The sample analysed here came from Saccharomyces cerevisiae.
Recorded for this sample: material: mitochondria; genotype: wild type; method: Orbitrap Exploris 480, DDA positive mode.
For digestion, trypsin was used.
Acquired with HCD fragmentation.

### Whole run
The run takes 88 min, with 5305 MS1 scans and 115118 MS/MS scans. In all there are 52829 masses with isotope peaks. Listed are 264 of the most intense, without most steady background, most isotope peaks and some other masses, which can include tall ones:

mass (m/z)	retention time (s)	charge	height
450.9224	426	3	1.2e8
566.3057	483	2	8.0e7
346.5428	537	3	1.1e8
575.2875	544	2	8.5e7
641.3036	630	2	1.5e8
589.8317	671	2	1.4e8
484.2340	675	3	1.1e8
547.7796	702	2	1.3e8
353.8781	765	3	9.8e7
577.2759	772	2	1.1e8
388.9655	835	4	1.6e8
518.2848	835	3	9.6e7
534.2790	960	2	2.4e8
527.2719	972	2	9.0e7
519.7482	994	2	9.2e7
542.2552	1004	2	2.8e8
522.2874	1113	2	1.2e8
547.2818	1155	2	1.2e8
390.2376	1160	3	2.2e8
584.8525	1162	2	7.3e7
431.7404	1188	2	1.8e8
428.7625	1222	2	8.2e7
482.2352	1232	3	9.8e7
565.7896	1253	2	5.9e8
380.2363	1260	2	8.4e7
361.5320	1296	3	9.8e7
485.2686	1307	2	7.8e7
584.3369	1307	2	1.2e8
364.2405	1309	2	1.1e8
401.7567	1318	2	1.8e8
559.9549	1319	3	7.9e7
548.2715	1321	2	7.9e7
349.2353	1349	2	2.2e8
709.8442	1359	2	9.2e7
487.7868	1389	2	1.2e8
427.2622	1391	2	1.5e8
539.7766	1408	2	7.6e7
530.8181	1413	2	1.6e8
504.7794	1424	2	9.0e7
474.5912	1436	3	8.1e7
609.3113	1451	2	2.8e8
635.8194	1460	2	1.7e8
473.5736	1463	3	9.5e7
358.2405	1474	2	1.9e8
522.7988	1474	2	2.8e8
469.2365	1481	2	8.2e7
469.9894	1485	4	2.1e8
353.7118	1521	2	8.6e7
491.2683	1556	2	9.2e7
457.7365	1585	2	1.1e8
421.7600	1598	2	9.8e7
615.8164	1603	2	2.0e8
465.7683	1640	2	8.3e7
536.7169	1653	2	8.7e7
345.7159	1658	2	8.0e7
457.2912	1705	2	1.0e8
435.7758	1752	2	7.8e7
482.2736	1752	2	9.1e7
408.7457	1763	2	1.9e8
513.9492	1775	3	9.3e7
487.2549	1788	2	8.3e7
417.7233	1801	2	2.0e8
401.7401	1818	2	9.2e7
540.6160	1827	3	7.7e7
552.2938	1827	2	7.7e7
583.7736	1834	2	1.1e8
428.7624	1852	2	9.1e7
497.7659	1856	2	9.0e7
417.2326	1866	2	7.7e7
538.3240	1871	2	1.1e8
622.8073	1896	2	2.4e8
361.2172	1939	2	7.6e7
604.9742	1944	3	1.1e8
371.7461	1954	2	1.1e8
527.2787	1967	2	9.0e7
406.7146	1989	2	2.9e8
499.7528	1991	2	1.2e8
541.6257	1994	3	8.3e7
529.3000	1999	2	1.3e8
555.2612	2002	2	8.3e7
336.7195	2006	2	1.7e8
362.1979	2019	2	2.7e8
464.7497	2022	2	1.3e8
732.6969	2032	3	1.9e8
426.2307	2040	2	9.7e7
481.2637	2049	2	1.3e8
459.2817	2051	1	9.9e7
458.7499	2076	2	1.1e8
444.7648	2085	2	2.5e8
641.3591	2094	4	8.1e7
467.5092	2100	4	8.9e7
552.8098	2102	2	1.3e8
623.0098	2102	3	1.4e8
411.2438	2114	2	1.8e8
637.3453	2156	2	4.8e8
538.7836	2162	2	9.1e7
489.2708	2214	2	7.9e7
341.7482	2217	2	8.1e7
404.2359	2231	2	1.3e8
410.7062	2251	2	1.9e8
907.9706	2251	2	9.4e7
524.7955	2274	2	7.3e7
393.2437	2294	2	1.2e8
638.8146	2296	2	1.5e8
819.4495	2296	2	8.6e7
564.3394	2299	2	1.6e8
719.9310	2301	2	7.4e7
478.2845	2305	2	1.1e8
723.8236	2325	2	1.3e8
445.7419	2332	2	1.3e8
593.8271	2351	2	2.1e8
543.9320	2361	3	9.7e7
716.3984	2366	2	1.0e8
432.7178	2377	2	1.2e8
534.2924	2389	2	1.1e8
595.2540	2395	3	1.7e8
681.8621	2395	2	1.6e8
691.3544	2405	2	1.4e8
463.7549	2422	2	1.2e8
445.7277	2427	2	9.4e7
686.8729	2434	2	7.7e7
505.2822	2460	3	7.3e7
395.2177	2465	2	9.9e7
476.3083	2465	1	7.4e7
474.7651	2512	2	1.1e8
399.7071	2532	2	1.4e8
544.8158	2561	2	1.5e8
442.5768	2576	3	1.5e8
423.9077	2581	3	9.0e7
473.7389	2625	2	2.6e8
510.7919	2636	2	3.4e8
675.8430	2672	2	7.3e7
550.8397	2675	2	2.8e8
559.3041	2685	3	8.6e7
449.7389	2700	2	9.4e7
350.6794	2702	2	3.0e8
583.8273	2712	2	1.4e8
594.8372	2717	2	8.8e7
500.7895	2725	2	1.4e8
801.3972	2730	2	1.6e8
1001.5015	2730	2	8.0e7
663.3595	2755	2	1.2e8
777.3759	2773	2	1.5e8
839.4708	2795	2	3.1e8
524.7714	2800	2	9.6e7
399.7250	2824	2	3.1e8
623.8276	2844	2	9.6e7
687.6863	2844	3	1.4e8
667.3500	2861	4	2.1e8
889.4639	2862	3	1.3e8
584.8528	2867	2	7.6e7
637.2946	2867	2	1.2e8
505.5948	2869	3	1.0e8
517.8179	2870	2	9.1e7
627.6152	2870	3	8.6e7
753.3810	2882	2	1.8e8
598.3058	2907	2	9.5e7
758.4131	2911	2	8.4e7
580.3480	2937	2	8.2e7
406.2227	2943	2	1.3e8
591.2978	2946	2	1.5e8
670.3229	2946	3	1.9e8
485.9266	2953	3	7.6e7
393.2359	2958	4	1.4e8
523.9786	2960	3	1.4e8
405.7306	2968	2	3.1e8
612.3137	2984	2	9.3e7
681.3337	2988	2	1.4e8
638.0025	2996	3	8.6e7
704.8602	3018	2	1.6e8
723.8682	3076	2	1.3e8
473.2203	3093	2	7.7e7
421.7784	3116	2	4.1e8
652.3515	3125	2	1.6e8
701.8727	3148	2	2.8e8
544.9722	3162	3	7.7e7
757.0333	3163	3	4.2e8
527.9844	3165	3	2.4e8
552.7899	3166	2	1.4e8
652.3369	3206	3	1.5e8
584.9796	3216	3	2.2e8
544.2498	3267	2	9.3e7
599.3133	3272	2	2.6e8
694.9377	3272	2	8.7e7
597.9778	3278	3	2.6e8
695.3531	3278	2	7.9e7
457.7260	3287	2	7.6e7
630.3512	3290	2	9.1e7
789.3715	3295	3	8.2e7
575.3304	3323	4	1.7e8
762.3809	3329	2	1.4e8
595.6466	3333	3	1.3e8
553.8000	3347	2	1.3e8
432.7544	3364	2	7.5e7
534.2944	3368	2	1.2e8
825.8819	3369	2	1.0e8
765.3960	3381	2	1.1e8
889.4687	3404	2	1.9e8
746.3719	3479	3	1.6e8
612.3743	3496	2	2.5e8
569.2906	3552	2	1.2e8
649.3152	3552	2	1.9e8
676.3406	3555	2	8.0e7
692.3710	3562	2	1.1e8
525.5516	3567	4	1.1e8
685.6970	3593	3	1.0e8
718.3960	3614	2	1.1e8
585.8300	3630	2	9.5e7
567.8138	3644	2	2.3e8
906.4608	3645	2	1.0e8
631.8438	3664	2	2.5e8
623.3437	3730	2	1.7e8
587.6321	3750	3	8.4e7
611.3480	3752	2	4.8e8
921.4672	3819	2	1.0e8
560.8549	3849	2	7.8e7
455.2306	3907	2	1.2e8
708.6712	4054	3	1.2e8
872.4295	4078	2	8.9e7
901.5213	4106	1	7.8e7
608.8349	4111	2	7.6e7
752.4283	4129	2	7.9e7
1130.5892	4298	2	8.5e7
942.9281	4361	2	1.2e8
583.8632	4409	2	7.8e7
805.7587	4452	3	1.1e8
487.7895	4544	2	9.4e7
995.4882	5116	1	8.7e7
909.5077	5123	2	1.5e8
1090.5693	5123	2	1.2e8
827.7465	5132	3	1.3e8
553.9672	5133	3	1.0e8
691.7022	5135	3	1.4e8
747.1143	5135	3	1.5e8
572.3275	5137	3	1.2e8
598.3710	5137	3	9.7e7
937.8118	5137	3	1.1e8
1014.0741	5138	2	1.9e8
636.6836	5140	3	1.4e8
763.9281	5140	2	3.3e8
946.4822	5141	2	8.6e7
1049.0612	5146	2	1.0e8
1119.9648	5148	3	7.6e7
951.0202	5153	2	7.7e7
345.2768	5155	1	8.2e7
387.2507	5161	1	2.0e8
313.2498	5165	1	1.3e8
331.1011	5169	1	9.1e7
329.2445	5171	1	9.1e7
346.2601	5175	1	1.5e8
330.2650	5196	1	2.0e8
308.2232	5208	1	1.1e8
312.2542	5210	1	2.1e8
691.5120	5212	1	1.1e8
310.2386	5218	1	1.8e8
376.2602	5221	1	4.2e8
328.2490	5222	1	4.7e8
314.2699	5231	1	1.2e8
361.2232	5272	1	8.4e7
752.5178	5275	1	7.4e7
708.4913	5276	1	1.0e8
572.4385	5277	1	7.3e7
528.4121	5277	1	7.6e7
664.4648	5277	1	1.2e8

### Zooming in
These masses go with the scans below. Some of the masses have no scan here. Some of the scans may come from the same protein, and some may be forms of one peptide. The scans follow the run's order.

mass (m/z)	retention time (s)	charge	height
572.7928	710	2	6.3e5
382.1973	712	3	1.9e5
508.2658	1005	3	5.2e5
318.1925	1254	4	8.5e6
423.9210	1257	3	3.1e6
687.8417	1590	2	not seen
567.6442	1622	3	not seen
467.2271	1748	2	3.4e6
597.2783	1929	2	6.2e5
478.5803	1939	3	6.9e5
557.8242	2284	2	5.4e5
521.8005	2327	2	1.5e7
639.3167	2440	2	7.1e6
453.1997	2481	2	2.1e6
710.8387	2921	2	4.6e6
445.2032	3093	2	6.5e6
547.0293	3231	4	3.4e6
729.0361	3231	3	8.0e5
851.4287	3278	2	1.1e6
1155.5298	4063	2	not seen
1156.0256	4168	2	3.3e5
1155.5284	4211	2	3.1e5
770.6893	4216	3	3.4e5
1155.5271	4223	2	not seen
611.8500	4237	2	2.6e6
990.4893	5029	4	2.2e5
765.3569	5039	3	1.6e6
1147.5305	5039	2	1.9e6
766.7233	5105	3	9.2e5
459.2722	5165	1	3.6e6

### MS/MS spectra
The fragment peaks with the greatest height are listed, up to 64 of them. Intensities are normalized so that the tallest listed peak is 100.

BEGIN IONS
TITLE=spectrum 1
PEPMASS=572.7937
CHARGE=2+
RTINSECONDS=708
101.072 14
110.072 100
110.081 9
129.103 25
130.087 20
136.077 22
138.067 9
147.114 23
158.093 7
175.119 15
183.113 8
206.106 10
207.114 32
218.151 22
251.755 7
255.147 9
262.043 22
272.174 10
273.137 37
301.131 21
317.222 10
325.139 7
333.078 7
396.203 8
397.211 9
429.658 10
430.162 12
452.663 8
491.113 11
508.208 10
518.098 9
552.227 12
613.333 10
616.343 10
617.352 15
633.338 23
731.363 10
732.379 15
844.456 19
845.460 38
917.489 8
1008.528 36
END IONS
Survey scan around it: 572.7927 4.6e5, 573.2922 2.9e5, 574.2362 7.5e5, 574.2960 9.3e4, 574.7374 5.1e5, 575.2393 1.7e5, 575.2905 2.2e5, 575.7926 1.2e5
Annotation:
175.12  y1 +R
272.17  y2 +P
616.34  y6
731.36  y7 +D
844.46  y8 +L
301.13  b2 +HY
158.09  y1-NH3
255.15  y2-NH3
396.20  b3-H2O
273.14  a2
110.07  H immonium
136.08  Y immonium
Sequence: HYLDTATAPR (secure)

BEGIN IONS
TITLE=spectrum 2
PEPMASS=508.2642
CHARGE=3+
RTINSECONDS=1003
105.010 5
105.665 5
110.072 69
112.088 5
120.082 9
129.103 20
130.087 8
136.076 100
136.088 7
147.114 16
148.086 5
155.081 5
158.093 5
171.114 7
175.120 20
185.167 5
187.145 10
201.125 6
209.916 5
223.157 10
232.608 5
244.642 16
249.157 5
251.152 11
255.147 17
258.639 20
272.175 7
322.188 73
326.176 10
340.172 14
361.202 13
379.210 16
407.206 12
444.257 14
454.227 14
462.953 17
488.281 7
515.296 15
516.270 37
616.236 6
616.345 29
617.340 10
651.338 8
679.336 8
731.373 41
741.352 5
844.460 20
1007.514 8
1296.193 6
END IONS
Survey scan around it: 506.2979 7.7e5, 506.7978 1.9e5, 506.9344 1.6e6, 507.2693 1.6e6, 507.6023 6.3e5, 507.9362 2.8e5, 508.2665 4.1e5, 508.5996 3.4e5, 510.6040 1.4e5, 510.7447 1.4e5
Relative to scan 1, the neutral mass is about 378.20 Da heavier. The peaks in common include scan 1's y1, y2, y6, y7 and y8. Shifted by that mass: that scan's b2 to 679.34 (b5 here).
Annotation:
175.12  y1 +R
272.18  y2 +P
444.26  y4 +TA
515.30  y5 +A
616.35  y6 +T
731.37  y7 +D
844.46  y8 +L
1007.51  y9 +Y
251.15  b2 +HL
379.21  b3 +Q
516.27  b4 +H
258.64  b4 2+
679.34  b5 +Y
340.17  b5 2+
454.23  b7 2+ +LD
158.09  y1-NH3
255.15  y2-NH3
361.20  b3-H2O
223.16  a2
651.34  a5
110.07  H immonium
112.09  R-NH3 immonium
136.08  Y immonium
Sequence: HLQHYLDTATAPR (secure)

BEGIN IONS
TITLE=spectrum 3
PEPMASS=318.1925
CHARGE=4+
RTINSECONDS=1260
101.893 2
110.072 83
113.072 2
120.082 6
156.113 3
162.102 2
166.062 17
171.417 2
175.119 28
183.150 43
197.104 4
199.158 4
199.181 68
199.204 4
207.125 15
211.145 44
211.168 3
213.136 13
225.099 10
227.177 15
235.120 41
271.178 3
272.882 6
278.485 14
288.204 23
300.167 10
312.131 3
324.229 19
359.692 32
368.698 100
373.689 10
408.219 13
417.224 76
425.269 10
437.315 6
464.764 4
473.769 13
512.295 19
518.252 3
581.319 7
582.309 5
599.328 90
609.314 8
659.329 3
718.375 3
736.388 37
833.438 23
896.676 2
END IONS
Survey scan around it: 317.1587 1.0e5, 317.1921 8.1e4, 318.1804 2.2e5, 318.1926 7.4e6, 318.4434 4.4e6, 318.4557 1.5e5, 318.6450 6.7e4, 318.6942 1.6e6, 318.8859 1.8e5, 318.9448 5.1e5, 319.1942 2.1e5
Annotation:
175.12  y1 +R
288.20  y2 +I
213.14  y3 2+ +H
512.30  y4 +S
599.33  y5 +S
300.17  y5 2+
736.39  y6 +H
368.70  y6 2+
833.44  y7 +P
417.22  y7 2+
278.49  y7 3+
473.77  y8 2+ +L
211.15  b2 +PL
324.23  b3 +I
437.32  b4 +L
271.18  y2-NH3
581.32  y5-H2O
718.38  y6-H2O
359.69  y6-H2O 2+
408.22  y7-H2O 2+
464.76  y8-H2O 2+
183.15  a2
197.10  internal-HS-CO
199.18  internal-LI-CO
207.13  internal-PH-CO
225.10  internal-HS
227.18  internal-LI
235.12  internal-PH
312.13  internal-HSS
659.33  internal-PHSSHI
110.07  H immonium
Sequence: PLILPHSSHIR (secure)

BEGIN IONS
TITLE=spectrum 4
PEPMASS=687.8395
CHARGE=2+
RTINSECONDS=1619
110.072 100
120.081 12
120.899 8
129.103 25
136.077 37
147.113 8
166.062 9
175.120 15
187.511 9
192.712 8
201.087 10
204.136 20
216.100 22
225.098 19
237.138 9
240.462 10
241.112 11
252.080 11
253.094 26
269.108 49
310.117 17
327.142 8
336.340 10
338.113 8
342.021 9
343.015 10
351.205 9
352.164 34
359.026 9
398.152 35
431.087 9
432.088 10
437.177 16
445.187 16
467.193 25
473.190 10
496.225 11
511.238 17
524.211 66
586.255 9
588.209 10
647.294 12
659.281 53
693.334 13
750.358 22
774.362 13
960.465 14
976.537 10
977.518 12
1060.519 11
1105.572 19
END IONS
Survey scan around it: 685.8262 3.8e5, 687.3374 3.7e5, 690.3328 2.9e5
Annotation:
147.11  y1 +K
204.14  y2 +G
351.21  y3 +F
693.33  y6 +NNN
750.36  y7 +G
976.54  y9 +LI
1105.57  y10 +E
269.11  b2 +MH
398.15  b3 +E
511.24  b4 +L
129.10  y1-H2O
241.11  a2
110.07  H immonium
120.08  F immonium
Sequence: MHELIGNNNFGK picked at isotope +1 (secure)

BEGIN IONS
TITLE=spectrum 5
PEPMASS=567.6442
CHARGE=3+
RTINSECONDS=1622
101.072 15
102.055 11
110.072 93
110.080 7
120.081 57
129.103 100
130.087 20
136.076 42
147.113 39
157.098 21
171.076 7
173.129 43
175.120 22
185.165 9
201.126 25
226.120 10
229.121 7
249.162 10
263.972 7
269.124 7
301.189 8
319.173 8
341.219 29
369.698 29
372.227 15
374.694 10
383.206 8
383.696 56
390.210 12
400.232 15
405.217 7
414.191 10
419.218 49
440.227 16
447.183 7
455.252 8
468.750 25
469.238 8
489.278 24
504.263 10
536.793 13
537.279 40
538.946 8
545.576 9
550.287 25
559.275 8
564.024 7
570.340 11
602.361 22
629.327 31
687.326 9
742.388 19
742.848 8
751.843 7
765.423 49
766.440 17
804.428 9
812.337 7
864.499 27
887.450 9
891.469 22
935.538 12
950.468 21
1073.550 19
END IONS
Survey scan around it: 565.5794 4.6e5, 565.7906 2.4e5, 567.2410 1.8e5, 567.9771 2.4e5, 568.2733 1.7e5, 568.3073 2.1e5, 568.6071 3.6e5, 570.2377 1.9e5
Annotation:
175.12  y1 +R
319.17  y3 +SG
390.21  y4 +A
489.28  y5 +V
602.36  y6 +L
765.42  y7 +Y
864.50  y8 +V
935.54  y9 +A
536.79  y10 2+ +H
629.33  b5
383.70  b6 2+ +H
419.22  b7 2+ +A
468.75  b8 2+ +V
550.29  b9 2+ +Y
374.69  b6-H2O 2+
102.06  E immonium
110.07  H immonium
136.08  Y immonium
Sequence: RLEETHAVYLVASGR (secure)

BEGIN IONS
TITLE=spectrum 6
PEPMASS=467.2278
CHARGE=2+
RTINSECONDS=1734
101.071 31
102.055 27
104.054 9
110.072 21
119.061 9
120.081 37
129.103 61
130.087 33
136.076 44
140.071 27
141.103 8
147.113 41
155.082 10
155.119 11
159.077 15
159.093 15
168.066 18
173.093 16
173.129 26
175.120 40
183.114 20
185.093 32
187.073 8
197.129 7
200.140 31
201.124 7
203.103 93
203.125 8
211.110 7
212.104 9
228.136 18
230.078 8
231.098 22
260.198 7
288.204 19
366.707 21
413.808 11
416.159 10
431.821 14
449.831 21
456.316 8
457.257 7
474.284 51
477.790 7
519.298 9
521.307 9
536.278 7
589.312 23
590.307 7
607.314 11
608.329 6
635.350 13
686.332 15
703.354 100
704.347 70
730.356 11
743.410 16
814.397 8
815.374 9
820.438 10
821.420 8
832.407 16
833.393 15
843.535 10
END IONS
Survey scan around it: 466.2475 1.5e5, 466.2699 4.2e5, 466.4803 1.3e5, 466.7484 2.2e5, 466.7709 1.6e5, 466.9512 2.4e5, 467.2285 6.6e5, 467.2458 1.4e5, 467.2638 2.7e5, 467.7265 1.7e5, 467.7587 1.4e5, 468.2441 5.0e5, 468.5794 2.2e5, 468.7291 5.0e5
Annotation:
175.12  y1 +R
288.20  y2 +I
474.28  y3 +W
589.31  y4 +D
703.35  y5 +N
231.10  b2 +TE
457.26  y3-NH3
686.33  y5-NH3
815.37  y6-NH3
203.10  a2
416.16  internal-NDW
102.06  E immonium
159.09  W immonium
Sequence: TENDWIR (secure)

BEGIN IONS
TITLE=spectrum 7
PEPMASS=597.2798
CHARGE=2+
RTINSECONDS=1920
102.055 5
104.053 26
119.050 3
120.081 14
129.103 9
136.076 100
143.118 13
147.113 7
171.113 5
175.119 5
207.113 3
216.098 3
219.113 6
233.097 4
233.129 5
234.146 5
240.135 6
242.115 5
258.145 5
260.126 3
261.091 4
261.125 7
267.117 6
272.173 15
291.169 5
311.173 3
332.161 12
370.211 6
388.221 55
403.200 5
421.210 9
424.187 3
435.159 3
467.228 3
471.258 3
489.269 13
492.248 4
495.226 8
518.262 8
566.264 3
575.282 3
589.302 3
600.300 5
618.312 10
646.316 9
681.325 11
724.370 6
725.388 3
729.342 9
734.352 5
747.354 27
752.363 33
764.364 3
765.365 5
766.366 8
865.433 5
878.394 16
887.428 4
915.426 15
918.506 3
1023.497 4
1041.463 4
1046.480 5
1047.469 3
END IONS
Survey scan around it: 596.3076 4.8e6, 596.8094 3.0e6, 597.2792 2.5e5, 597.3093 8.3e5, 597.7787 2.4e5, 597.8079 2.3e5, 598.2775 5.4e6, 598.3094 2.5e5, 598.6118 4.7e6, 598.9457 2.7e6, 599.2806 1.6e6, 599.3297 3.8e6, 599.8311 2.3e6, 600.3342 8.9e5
Annotation:
175.12  y1 +R
575.28  y5
646.32  y6 +A
495.23  y9 2+ +DDI
1046.48  y10 +G
435.16  b4
102.06  E immonium
120.08  F immonium
Sequence: FGDDIAEAAER (probable)
Probably mixed in: KEYPYAYMEETPGSK/3 at m/z 598.28, with y1 147.11, y2 234.15, b2 258.15, y3 291.17, y4 388.22, b3 421.21, y5 489.27, b4 518.26, y6 618.31, b5 681.33, y7 747.35, b6 752.36, y8 878.39, b7 915.43, y9 1041.46

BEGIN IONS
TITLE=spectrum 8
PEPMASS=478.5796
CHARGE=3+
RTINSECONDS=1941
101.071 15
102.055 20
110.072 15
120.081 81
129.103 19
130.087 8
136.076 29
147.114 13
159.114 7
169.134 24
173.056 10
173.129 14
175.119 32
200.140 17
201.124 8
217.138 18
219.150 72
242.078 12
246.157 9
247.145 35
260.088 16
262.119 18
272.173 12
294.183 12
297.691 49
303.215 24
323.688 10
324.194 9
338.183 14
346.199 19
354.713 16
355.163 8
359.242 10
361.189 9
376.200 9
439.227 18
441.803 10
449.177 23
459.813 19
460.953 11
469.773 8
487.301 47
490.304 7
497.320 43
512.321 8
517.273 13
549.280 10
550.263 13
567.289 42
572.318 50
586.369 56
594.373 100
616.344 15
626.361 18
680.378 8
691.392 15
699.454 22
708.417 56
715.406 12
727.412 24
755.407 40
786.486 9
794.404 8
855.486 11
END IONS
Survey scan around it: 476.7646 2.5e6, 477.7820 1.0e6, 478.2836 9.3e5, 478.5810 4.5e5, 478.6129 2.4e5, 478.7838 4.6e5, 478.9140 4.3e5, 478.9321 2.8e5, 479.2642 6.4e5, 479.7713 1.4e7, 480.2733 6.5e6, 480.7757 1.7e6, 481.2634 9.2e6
Annotation:
175.12  y1 +R
303.22  y2 +K
572.32  y5 +PGD
217.14  a2
102.06  E immonium
120.08  F immonium
Sequence: IMFENNIPGDKR (probable)

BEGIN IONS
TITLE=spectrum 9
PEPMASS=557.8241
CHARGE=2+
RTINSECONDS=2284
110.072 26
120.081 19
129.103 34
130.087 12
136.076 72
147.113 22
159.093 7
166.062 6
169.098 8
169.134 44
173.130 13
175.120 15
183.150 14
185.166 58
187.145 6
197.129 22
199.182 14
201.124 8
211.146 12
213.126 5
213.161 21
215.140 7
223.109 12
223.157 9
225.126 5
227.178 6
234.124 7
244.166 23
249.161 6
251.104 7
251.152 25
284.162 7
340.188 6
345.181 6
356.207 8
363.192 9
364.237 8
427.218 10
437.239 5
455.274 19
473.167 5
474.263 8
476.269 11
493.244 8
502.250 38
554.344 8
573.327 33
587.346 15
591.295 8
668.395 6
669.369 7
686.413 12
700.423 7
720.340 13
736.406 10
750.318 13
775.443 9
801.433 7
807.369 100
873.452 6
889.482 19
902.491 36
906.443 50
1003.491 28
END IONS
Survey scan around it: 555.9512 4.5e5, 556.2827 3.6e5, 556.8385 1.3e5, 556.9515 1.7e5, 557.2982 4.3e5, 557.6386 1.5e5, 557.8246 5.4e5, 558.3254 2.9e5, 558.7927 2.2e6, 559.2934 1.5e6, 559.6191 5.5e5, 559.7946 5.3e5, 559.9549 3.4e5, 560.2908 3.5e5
Annotation:
147.11  y1 +K
363.19  y3 +ES
476.27  y4 +I
573.33  y5 +P
686.41  y6 +L
801.43  y7 +D
902.49  y8 +T
213.16  b2 +IV
129.10  y1-H2O
130.09  y1-NH3
345.18  y3-H2O
668.40  y6-H2O
185.17  a2
340.19  internal-PIE
427.22  internal-TDLP
Sequence: IVTDLPIESK (secure)

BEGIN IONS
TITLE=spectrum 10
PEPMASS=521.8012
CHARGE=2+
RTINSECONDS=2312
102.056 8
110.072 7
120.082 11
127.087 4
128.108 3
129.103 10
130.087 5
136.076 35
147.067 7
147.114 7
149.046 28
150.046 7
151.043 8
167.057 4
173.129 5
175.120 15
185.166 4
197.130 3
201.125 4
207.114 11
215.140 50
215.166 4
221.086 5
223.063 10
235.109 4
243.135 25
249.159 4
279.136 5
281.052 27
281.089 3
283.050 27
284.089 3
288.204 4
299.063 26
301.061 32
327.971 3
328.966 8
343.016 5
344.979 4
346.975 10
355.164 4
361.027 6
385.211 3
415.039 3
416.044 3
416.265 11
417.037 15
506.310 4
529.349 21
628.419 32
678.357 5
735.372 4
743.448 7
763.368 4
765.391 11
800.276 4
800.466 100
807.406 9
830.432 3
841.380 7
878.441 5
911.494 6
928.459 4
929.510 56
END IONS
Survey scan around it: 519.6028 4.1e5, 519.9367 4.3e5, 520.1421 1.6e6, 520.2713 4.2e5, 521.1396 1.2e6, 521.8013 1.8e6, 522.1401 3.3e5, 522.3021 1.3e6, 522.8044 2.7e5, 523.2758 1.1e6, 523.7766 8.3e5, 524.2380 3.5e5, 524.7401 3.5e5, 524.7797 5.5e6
Annotation:
175.12  y1 +R
288.20  y2 +L
416.27  y3 +Q
529.35  y4 +I
628.42  y5 +V
743.45  y6 +D
800.47  y7 +G
929.51  y8 +E
243.14  b2 +IE
911.49  y8-H2O
215.14  a2
385.21  internal-GDVI
102.06  E immonium
Sequence: IEGDVIQLR (secure)

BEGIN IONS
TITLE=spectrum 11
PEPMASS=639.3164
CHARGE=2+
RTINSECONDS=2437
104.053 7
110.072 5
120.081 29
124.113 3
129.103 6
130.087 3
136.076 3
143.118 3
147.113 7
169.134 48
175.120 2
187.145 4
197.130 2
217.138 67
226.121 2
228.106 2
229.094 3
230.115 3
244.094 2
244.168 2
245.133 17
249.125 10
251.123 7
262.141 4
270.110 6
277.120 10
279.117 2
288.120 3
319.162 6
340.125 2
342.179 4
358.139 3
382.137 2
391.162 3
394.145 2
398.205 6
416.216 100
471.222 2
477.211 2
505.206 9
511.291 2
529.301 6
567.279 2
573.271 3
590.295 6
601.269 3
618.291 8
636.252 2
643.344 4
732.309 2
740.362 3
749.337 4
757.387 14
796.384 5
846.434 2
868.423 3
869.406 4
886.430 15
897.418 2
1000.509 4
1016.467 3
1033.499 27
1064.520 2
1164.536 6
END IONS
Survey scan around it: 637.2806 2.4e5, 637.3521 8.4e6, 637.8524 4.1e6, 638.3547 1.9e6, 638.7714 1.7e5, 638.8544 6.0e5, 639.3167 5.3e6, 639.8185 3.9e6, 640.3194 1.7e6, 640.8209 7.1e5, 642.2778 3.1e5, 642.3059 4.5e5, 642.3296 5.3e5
Annotation:
147.11  y1 +K
262.14  y2 +D
319.16  y3 +G
416.22  y4 +P
529.30  y5 +I
643.34  y6 +N
757.39  y7 +N
886.43  y8 +E
1033.50  y9 +F
1164.54  y10 +M
245.13  b2 +IM
749.34  b6
129.10  y1-H2O
130.09  y1-NH3
398.21  y4-H2O
511.29  y5-H2O
740.36  y7-NH3
868.42  y8-H2O
869.41  y8-NH3
1016.47  y9-NH3
732.31  b6-NH3
217.14  a2
229.09  internal-NN
244.09  internal-EN
249.13  internal-FE-CO
251.12  internal-MF-CO
270.11  internal-PGD
277.12  internal-FE
279.12  internal-MF
340.13  internal-ENN-H2O
342.18  internal-NNI
358.14  internal-ENN
391.16  internal-FEN
471.22  internal-ENNI
505.21  internal-FENN
104.05  M immonium
120.08  F immonium
Sequence: IMFENNIPGDK (secure)

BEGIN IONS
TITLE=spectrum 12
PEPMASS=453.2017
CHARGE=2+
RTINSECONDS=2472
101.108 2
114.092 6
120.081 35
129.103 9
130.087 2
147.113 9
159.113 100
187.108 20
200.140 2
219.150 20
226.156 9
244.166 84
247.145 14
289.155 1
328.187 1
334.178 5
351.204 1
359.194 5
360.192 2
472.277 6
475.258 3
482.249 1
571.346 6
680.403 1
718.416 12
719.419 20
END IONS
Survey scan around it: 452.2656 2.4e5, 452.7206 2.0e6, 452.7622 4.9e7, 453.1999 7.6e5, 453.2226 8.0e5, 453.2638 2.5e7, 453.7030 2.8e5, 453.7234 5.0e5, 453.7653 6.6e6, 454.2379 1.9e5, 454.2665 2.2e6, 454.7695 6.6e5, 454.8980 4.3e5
Annotation:
147.11  y1 +K
351.20  y3 +GF
482.25  y4 +M
129.10  y1-H2O
130.09  y1-NH3
334.18  y3-NH3
101.11  K immonium
120.08  F immonium
Sequence: EFM[Oxidation]MGFK (favoured); EFMM[Oxidation]GFK (outside chance)
Localization is not certain.

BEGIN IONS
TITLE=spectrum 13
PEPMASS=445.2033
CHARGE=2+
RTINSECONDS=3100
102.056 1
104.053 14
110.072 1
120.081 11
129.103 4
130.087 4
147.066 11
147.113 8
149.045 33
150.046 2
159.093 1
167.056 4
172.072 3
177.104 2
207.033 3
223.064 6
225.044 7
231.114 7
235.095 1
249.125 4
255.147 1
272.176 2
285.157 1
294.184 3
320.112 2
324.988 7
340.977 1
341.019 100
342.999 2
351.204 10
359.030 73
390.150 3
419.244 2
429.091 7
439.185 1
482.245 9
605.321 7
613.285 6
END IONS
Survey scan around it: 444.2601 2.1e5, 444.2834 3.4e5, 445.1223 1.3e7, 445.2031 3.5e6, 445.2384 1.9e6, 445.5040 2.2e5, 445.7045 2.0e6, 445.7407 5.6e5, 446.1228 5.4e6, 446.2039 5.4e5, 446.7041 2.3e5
Annotation:
147.11  y1 +K
294.18  y2 +F
351.20  y3 +G
482.25  y4 +M
613.29  y5 +M
129.10  y1-H2O
130.09  y1-NH3
390.15  b3-H2O
102.06  a1
249.13  a2
104.05  M immonium
120.08  F immonium
Sequence: EFMMGFK (secure)

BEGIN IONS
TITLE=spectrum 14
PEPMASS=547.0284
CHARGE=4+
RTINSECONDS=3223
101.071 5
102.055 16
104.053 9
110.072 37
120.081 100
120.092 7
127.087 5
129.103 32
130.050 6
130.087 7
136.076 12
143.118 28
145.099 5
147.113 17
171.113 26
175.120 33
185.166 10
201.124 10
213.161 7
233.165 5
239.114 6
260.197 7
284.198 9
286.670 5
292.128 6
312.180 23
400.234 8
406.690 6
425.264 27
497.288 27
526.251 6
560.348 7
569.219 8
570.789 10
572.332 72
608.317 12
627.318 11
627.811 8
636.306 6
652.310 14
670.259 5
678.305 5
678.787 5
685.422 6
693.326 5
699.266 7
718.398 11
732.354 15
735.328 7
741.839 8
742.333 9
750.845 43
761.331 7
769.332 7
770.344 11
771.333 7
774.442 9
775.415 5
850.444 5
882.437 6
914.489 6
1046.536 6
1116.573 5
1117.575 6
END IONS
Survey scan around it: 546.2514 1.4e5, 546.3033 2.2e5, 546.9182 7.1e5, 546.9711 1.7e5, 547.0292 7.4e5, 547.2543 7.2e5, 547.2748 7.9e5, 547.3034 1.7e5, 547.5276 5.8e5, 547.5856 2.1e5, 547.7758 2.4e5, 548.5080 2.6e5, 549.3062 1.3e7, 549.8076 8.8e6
Annotation:
175.12  y1 +R
312.18  y2 +H
425.26  y3 +L
572.33  y4 +F
286.67  y4 2+
685.42  y5 +I
914.49  y7 +ND
1116.57  y9 +AM
627.32  y10 2+ +H
732.35  b7
570.79  b11 2+
636.31  b12 2+ +M
693.33  b13 2+ +N
750.85  b14 2+ +D
775.42  y13-NH3 2+
741.84  b14-H2O 2+
742.33  b14-NH3 2+
185.17  internal-IV-CO
201.12  internal-SI
213.16  internal-IV
239.11  internal-TH
104.05  M immonium
110.07  H immonium
120.08  F immonium
1117.58  y9 M+1
Sequence: KDSNSSIVTHAMNDIFLHR (secure)

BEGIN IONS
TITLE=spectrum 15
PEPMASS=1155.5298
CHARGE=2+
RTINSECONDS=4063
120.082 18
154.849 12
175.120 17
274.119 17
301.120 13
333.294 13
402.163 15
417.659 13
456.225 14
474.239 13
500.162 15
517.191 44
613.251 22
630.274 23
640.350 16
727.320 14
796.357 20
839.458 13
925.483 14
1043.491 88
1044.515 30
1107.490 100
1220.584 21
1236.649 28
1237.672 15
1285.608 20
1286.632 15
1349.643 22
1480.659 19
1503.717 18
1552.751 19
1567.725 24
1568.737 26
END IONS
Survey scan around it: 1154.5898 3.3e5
Annotation:
175.12  y1 +R
796.36  y7
1107.49  y10 +PVD
1220.58  y11 +I
1349.64  y12 +E
1480.66  y13 +M
402.16  b4
517.19  b5 +D
630.27  b6 +I
1043.49  y10-CH4SO
500.16  b5-NH3
613.25  b6-NH3
Sequence: TDNADILSMEIPVDMM[Oxidation]QSAGR (uncertain); TDNADILSMEIPVDM[Oxidation]MQSAGR (uncertain)
Localization is not certain.

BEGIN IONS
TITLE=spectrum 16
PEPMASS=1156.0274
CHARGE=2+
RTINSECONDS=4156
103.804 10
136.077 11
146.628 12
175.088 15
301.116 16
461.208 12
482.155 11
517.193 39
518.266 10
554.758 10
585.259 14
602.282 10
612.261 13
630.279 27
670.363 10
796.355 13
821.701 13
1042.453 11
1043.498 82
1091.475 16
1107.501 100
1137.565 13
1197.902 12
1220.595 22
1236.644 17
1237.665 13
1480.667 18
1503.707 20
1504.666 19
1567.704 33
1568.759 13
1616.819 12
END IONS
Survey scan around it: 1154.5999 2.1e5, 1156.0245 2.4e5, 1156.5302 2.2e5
Annotation:
518.27  y5
796.36  y7 +MM[Oxidation]
1107.50  y10 +PVD
1220.60  y11 +I
1480.67  y13 +ME
1567.70  y14 +S
517.19  b5
630.28  b6 +I
1043.50  y10-CH4SO
602.28  y11-NH3 2+
1503.71  y14-CH4SO
612.26  b6-H2O
301.12  internal-DNA
461.21  internal-LSME
Sequence: TDNADILSMEIPVDMM[Oxidation]QSAGR picked at isotope +1 (uncertain); TDNADILSMEIPVDM[Oxidation]MQSAGR picked at isotope +1 (uncertain)
Localization is not certain.

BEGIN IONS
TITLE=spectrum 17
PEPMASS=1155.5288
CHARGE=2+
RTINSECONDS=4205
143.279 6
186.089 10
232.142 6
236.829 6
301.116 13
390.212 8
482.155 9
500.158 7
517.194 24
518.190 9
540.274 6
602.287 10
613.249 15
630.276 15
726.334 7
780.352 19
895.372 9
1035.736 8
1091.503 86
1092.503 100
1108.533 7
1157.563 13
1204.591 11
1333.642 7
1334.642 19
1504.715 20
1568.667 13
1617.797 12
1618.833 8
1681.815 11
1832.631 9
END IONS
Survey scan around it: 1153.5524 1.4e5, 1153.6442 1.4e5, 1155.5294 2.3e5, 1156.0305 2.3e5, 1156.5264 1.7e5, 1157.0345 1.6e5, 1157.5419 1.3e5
Annotation:
232.14  y2 +GR
390.21  y4 +SA
780.35  y7 +MMQ
895.37  y8 +D
1091.50  y10 +PV
1204.59  y11 +I
1333.64  y12 +E
517.19  b5
630.28  b6 +I
500.16  b5-NH3
613.25  b6-NH3
726.33  b7-NH3
186.09  internal-NA
301.12  internal-DNA
1092.50  y10 M+1
Sequence: TDNADILSM[Oxidation]EIPVDMMQSAGR (probable)

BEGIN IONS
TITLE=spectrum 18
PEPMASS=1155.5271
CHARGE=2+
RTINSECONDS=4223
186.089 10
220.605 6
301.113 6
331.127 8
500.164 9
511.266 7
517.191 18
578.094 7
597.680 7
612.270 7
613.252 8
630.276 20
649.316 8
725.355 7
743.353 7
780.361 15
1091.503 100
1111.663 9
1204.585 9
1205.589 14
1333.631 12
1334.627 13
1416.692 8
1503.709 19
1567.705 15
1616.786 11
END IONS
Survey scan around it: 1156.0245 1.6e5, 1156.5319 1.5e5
The same precursor as scan 17 and at about the same time. Shared peaks include that scan's b5, b6, y7, y10, y11 and y12.
Annotation:
649.32  y6
780.36  y7 +M
1091.50  y10 +PVD
1204.59  y11 +I
1333.63  y12 +E
1567.71  y14 +SM[Oxidation]
331.13  b3 +TDN
517.19  b5 +AD
630.28  b6 +I
743.35  b7 +L
1503.71  y14-CH4SO
1616.79  y15-CH4SO
500.16  b5-NH3
612.27  b6-H2O
613.25  b6-NH3
725.36  b7-H2O
186.09  internal-NA
1334.63  y12 M+1
Sequence: TDNADILSM[Oxidation]EIPVDMMQSAGR (probable)

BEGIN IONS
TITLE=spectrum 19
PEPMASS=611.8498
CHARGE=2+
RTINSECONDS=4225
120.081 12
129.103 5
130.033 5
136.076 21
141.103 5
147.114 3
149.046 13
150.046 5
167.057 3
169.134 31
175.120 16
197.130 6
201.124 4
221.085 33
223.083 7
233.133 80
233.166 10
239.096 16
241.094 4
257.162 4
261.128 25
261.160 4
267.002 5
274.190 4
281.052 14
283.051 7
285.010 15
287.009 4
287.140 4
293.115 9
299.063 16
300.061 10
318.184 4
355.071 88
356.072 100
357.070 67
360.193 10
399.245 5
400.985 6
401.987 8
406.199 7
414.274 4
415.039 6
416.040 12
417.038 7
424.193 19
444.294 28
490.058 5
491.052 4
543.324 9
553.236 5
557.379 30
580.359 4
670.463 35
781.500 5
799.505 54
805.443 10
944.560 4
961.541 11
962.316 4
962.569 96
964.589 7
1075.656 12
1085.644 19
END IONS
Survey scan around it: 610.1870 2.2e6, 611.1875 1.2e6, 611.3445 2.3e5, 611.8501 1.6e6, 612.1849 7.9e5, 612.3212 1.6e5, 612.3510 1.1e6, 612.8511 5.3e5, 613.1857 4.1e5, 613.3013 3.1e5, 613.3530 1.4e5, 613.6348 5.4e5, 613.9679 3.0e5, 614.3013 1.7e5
Annotation:
175.12  y1 +R
274.19  y2 +V
444.29  y4 +GL
557.38  y5 +I
670.46  y6 +L
799.51  y7 +E
962.57  y8 +Y
1075.66  y9 +L
261.13  b2 +M[Oxidation]L
424.19  b3 +Y
553.24  b4 +E
257.16  y2-NH3
781.50  y7-H2O
944.56  y8-H2O
197.13  b2-CH4SO
360.19  b3-CH4SO
233.13  a2
293.12  internal-YE
406.20  internal-LYE
136.08  Y immonium
Sequence: M[Oxidation]LYELIGLVR (secure)

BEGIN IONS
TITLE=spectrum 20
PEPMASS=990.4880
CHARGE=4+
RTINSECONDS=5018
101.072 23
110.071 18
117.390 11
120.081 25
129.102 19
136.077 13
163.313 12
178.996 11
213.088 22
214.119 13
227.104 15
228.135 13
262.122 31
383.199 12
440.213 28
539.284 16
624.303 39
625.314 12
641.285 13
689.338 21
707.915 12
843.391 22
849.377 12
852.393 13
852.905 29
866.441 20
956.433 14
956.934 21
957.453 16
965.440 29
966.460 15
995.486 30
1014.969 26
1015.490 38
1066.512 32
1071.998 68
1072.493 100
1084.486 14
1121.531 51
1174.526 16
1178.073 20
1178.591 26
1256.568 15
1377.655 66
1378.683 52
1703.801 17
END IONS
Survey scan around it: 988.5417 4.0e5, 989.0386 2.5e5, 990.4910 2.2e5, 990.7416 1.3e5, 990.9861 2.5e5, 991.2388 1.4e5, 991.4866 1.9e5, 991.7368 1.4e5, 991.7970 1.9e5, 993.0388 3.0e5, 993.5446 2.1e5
Annotation:
624.30  y5
866.44  y7 +EI
995.49  y8 +E
1066.51  y9 +A
1377.66  y12 +PDV
689.34  y12 2+
1703.80  b14
852.39  b14 2+
965.44  b16 2+ +PE
1014.97  b17 2+ +V
1072.00  b18 2+ +N
1121.53  b19 2+ +V
1178.07  b20 2+ +I
129.10  y1-H2O
843.39  b14-H2O 2+
956.43  b16-H2O 2+
213.09  internal-PD
214.12  internal-VN
227.10  internal-PE
228.14  internal-VQ
440.21  internal-PEVN
539.28  internal-PEVNV
101.07  Q immonium
110.07  H immonium
120.08  F immonium
136.08  Y immonium
956.93  b16-H2O 2+ M+1
1072.49  b18 2+ M+1
Sequence: EAM[Oxidation]VEFITHLHESYPEVNVIVQPDVAEEISQDFK (probable)

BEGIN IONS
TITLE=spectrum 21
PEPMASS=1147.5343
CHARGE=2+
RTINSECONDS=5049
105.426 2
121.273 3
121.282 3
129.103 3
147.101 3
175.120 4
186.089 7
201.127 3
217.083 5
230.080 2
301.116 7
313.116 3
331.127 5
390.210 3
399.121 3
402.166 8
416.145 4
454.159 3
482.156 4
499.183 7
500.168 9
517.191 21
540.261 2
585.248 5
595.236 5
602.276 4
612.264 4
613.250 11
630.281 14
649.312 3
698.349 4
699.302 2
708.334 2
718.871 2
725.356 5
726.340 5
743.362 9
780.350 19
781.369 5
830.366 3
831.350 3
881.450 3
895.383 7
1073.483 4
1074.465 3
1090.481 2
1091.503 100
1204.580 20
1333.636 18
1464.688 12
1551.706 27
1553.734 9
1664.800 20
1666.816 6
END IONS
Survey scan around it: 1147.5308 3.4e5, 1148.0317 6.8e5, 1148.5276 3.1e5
Relative to scan 18, the neutral mass is about 15.99 Da lighter. Recurring here: scan 18's b5, b6, b7, y6, y7, y10, y11 and y12. Moved by the same mass: scan 18's y14 to 1551.71.
Annotation:
175.12  y1 +R
390.21  y4 +SAG
649.31  y6 +MQ
780.35  y7 +M
895.38  y8 +D
1091.50  y10 +PV
1204.58  y11 +I
1333.64  y12 +E
1464.69  y13 +M
1551.71  y14 +S
1664.80  y15 +L
217.08  b2 +TD
331.13  b3 +N
402.17  b4 +A
517.19  b5 +D
630.28  b6 +I
743.36  b7 +L
1090.48  b10 +SME
1073.48  y10-H2O
1074.47  y10-NH3
313.12  b3-H2O
499.18  b5-H2O
500.17  b5-NH3
612.26  b6-H2O
613.25  b6-NH3
725.36  b7-H2O
726.34  b7-NH3
186.09  internal-NA
201.13  internal-LS
230.08  internal-DN
301.12  internal-DNA
416.15  internal-DNAD
Sequence: TDNADILSMEIPVDMMQSAGR (secure)

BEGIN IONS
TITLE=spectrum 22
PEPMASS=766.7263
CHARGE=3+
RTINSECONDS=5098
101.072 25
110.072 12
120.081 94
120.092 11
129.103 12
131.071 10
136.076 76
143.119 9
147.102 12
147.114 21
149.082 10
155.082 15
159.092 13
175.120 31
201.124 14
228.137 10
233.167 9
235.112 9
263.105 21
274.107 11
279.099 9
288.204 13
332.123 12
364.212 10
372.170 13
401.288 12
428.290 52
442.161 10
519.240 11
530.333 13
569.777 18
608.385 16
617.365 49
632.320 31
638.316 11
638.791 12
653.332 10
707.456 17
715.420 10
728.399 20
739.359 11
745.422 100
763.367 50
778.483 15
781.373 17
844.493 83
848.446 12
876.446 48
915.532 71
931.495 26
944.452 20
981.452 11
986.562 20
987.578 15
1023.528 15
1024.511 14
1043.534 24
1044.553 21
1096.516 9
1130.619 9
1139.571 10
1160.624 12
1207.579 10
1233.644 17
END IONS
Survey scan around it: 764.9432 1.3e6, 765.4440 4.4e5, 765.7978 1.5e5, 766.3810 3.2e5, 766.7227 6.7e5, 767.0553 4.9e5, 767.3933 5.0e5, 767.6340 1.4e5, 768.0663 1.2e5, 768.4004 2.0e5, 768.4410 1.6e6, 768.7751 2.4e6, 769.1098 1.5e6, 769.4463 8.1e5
Annotation:
175.12  y1 +R
288.20  y2 +L
401.29  y3 +I
530.33  y4 +E
617.37  y5 +S
745.42  y6 +Q
844.49  y7 +V
915.53  y8 +A
986.56  y9 +A
1160.62  y11 +SS
235.11  b2 +AY
372.17  b3 +H
519.24  b4 +F
632.32  b5 +L
763.37  b6 +M
876.45  b7 +L
1023.53  b8 +F
569.78  b9 2+ +D
728.40  y6-NH3
364.21  y6-H2O 2+
1207.58  b10-H2O
228.14  internal-VQ
263.11  internal-FD
101.07  Q immonium
110.07  H immonium
120.08  F immonium
136.08  Y immonium
Sequence: AYHFLMLFDSSAAVQSEILR (secure)

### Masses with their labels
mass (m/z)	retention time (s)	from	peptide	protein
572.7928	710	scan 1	HYLDTATAPR	QCR6
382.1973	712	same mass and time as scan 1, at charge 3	HYLDTATAPR	QCR6
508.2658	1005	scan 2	HLQHYLDTATAPR	QCR6
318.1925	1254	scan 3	PLILPHSSHIR	POS5
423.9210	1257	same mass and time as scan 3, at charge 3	PLILPHSSHIR	POS5
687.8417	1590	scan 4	MHELIGNNNFGK picked at isotope +1	IMG2
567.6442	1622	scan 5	RLEETHAVYLVASGR	AAT2
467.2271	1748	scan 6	TENDWIR	POS5
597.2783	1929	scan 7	FGDDIAEAAER	DED81
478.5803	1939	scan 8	IMFENNIPGDKR	MRP21
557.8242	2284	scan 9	IVTDLPIESK	ARG7
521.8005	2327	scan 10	IEGDVIQLR	IMG2
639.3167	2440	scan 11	IMFENNIPGDK	MRP21
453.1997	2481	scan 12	EFM[Oxidation]MGFK (site uncertain)	MRP21
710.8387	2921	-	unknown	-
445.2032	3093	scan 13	EFMMGFK	MRP21
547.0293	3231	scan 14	KDSNSSIVTHAMNDIFLHR	POS5
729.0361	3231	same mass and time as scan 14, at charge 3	KDSNSSIVTHAMNDIFLHR	POS5
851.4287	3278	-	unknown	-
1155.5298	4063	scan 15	TDNADILSMEIPVDMM[Oxidation]QSAGR (site uncertain)	MRP21
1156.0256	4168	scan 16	TDNADILSMEIPVDMM[Oxidation]QSAGR picked at isotope +1 (site uncertain)	MRP21
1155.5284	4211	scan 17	TDNADILSM[Oxidation]EIPVDMMQSAGR	MRP21
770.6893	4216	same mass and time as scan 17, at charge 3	TDNADILSM[Oxidation]EIPVDMMQSAGR	MRP21
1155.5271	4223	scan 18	TDNADILSM[Oxidation]EIPVDMMQSAGR	MRP21
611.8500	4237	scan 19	M[Oxidation]LYELIGLVR	MRP17
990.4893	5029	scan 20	EAM[Oxidation]VEFITHLHESYPEVNVIVQPDVAEEISQDFK	POS5
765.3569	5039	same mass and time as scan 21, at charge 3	TDNADILSMEIPVDMMQSAGR	MRP21
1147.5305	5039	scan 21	TDNADILSMEIPVDMMQSAGR	MRP21
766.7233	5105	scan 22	AYHFLMLFDSSAAVQSEILR	MRP17
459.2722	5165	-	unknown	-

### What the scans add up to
- Scans 1 and 2: 2 peptides of Cytochrome b-c1 complex subunit 6, mitochondrial (QCR6, P00127). These scans cover residues 129-141 of its 147 residues.
- Scans 3, 6, 14 and 20: 4 peptides of NADH kinase POS5, mitochondrial (POS5, Q06892). These scans cover residues 83-116, 214-232, 299-309 and 386-392 of its 414 residues.
- Scans 4 and 10: 2 peptides of Large ribosomal subunit protein mL49 (IMG2, P25642). These scans cover residues 52-63 and 96-104 of its 146 residues.
- Scans 8, 11, 12, 13, 15, 16, 17, 18 and 21: 4 peptides of Small ribosomal subunit protein bS21m (MRP21, P38175). These scans cover residues 56-76, 123-134 and 157-163 of its 177 residues.
- Scans 19 and 22: 2 peptides of Small ribosomal subunit protein bS6m (MRP17, P28778). These scans cover residues 1-10 and 64-83 of its 131 residues.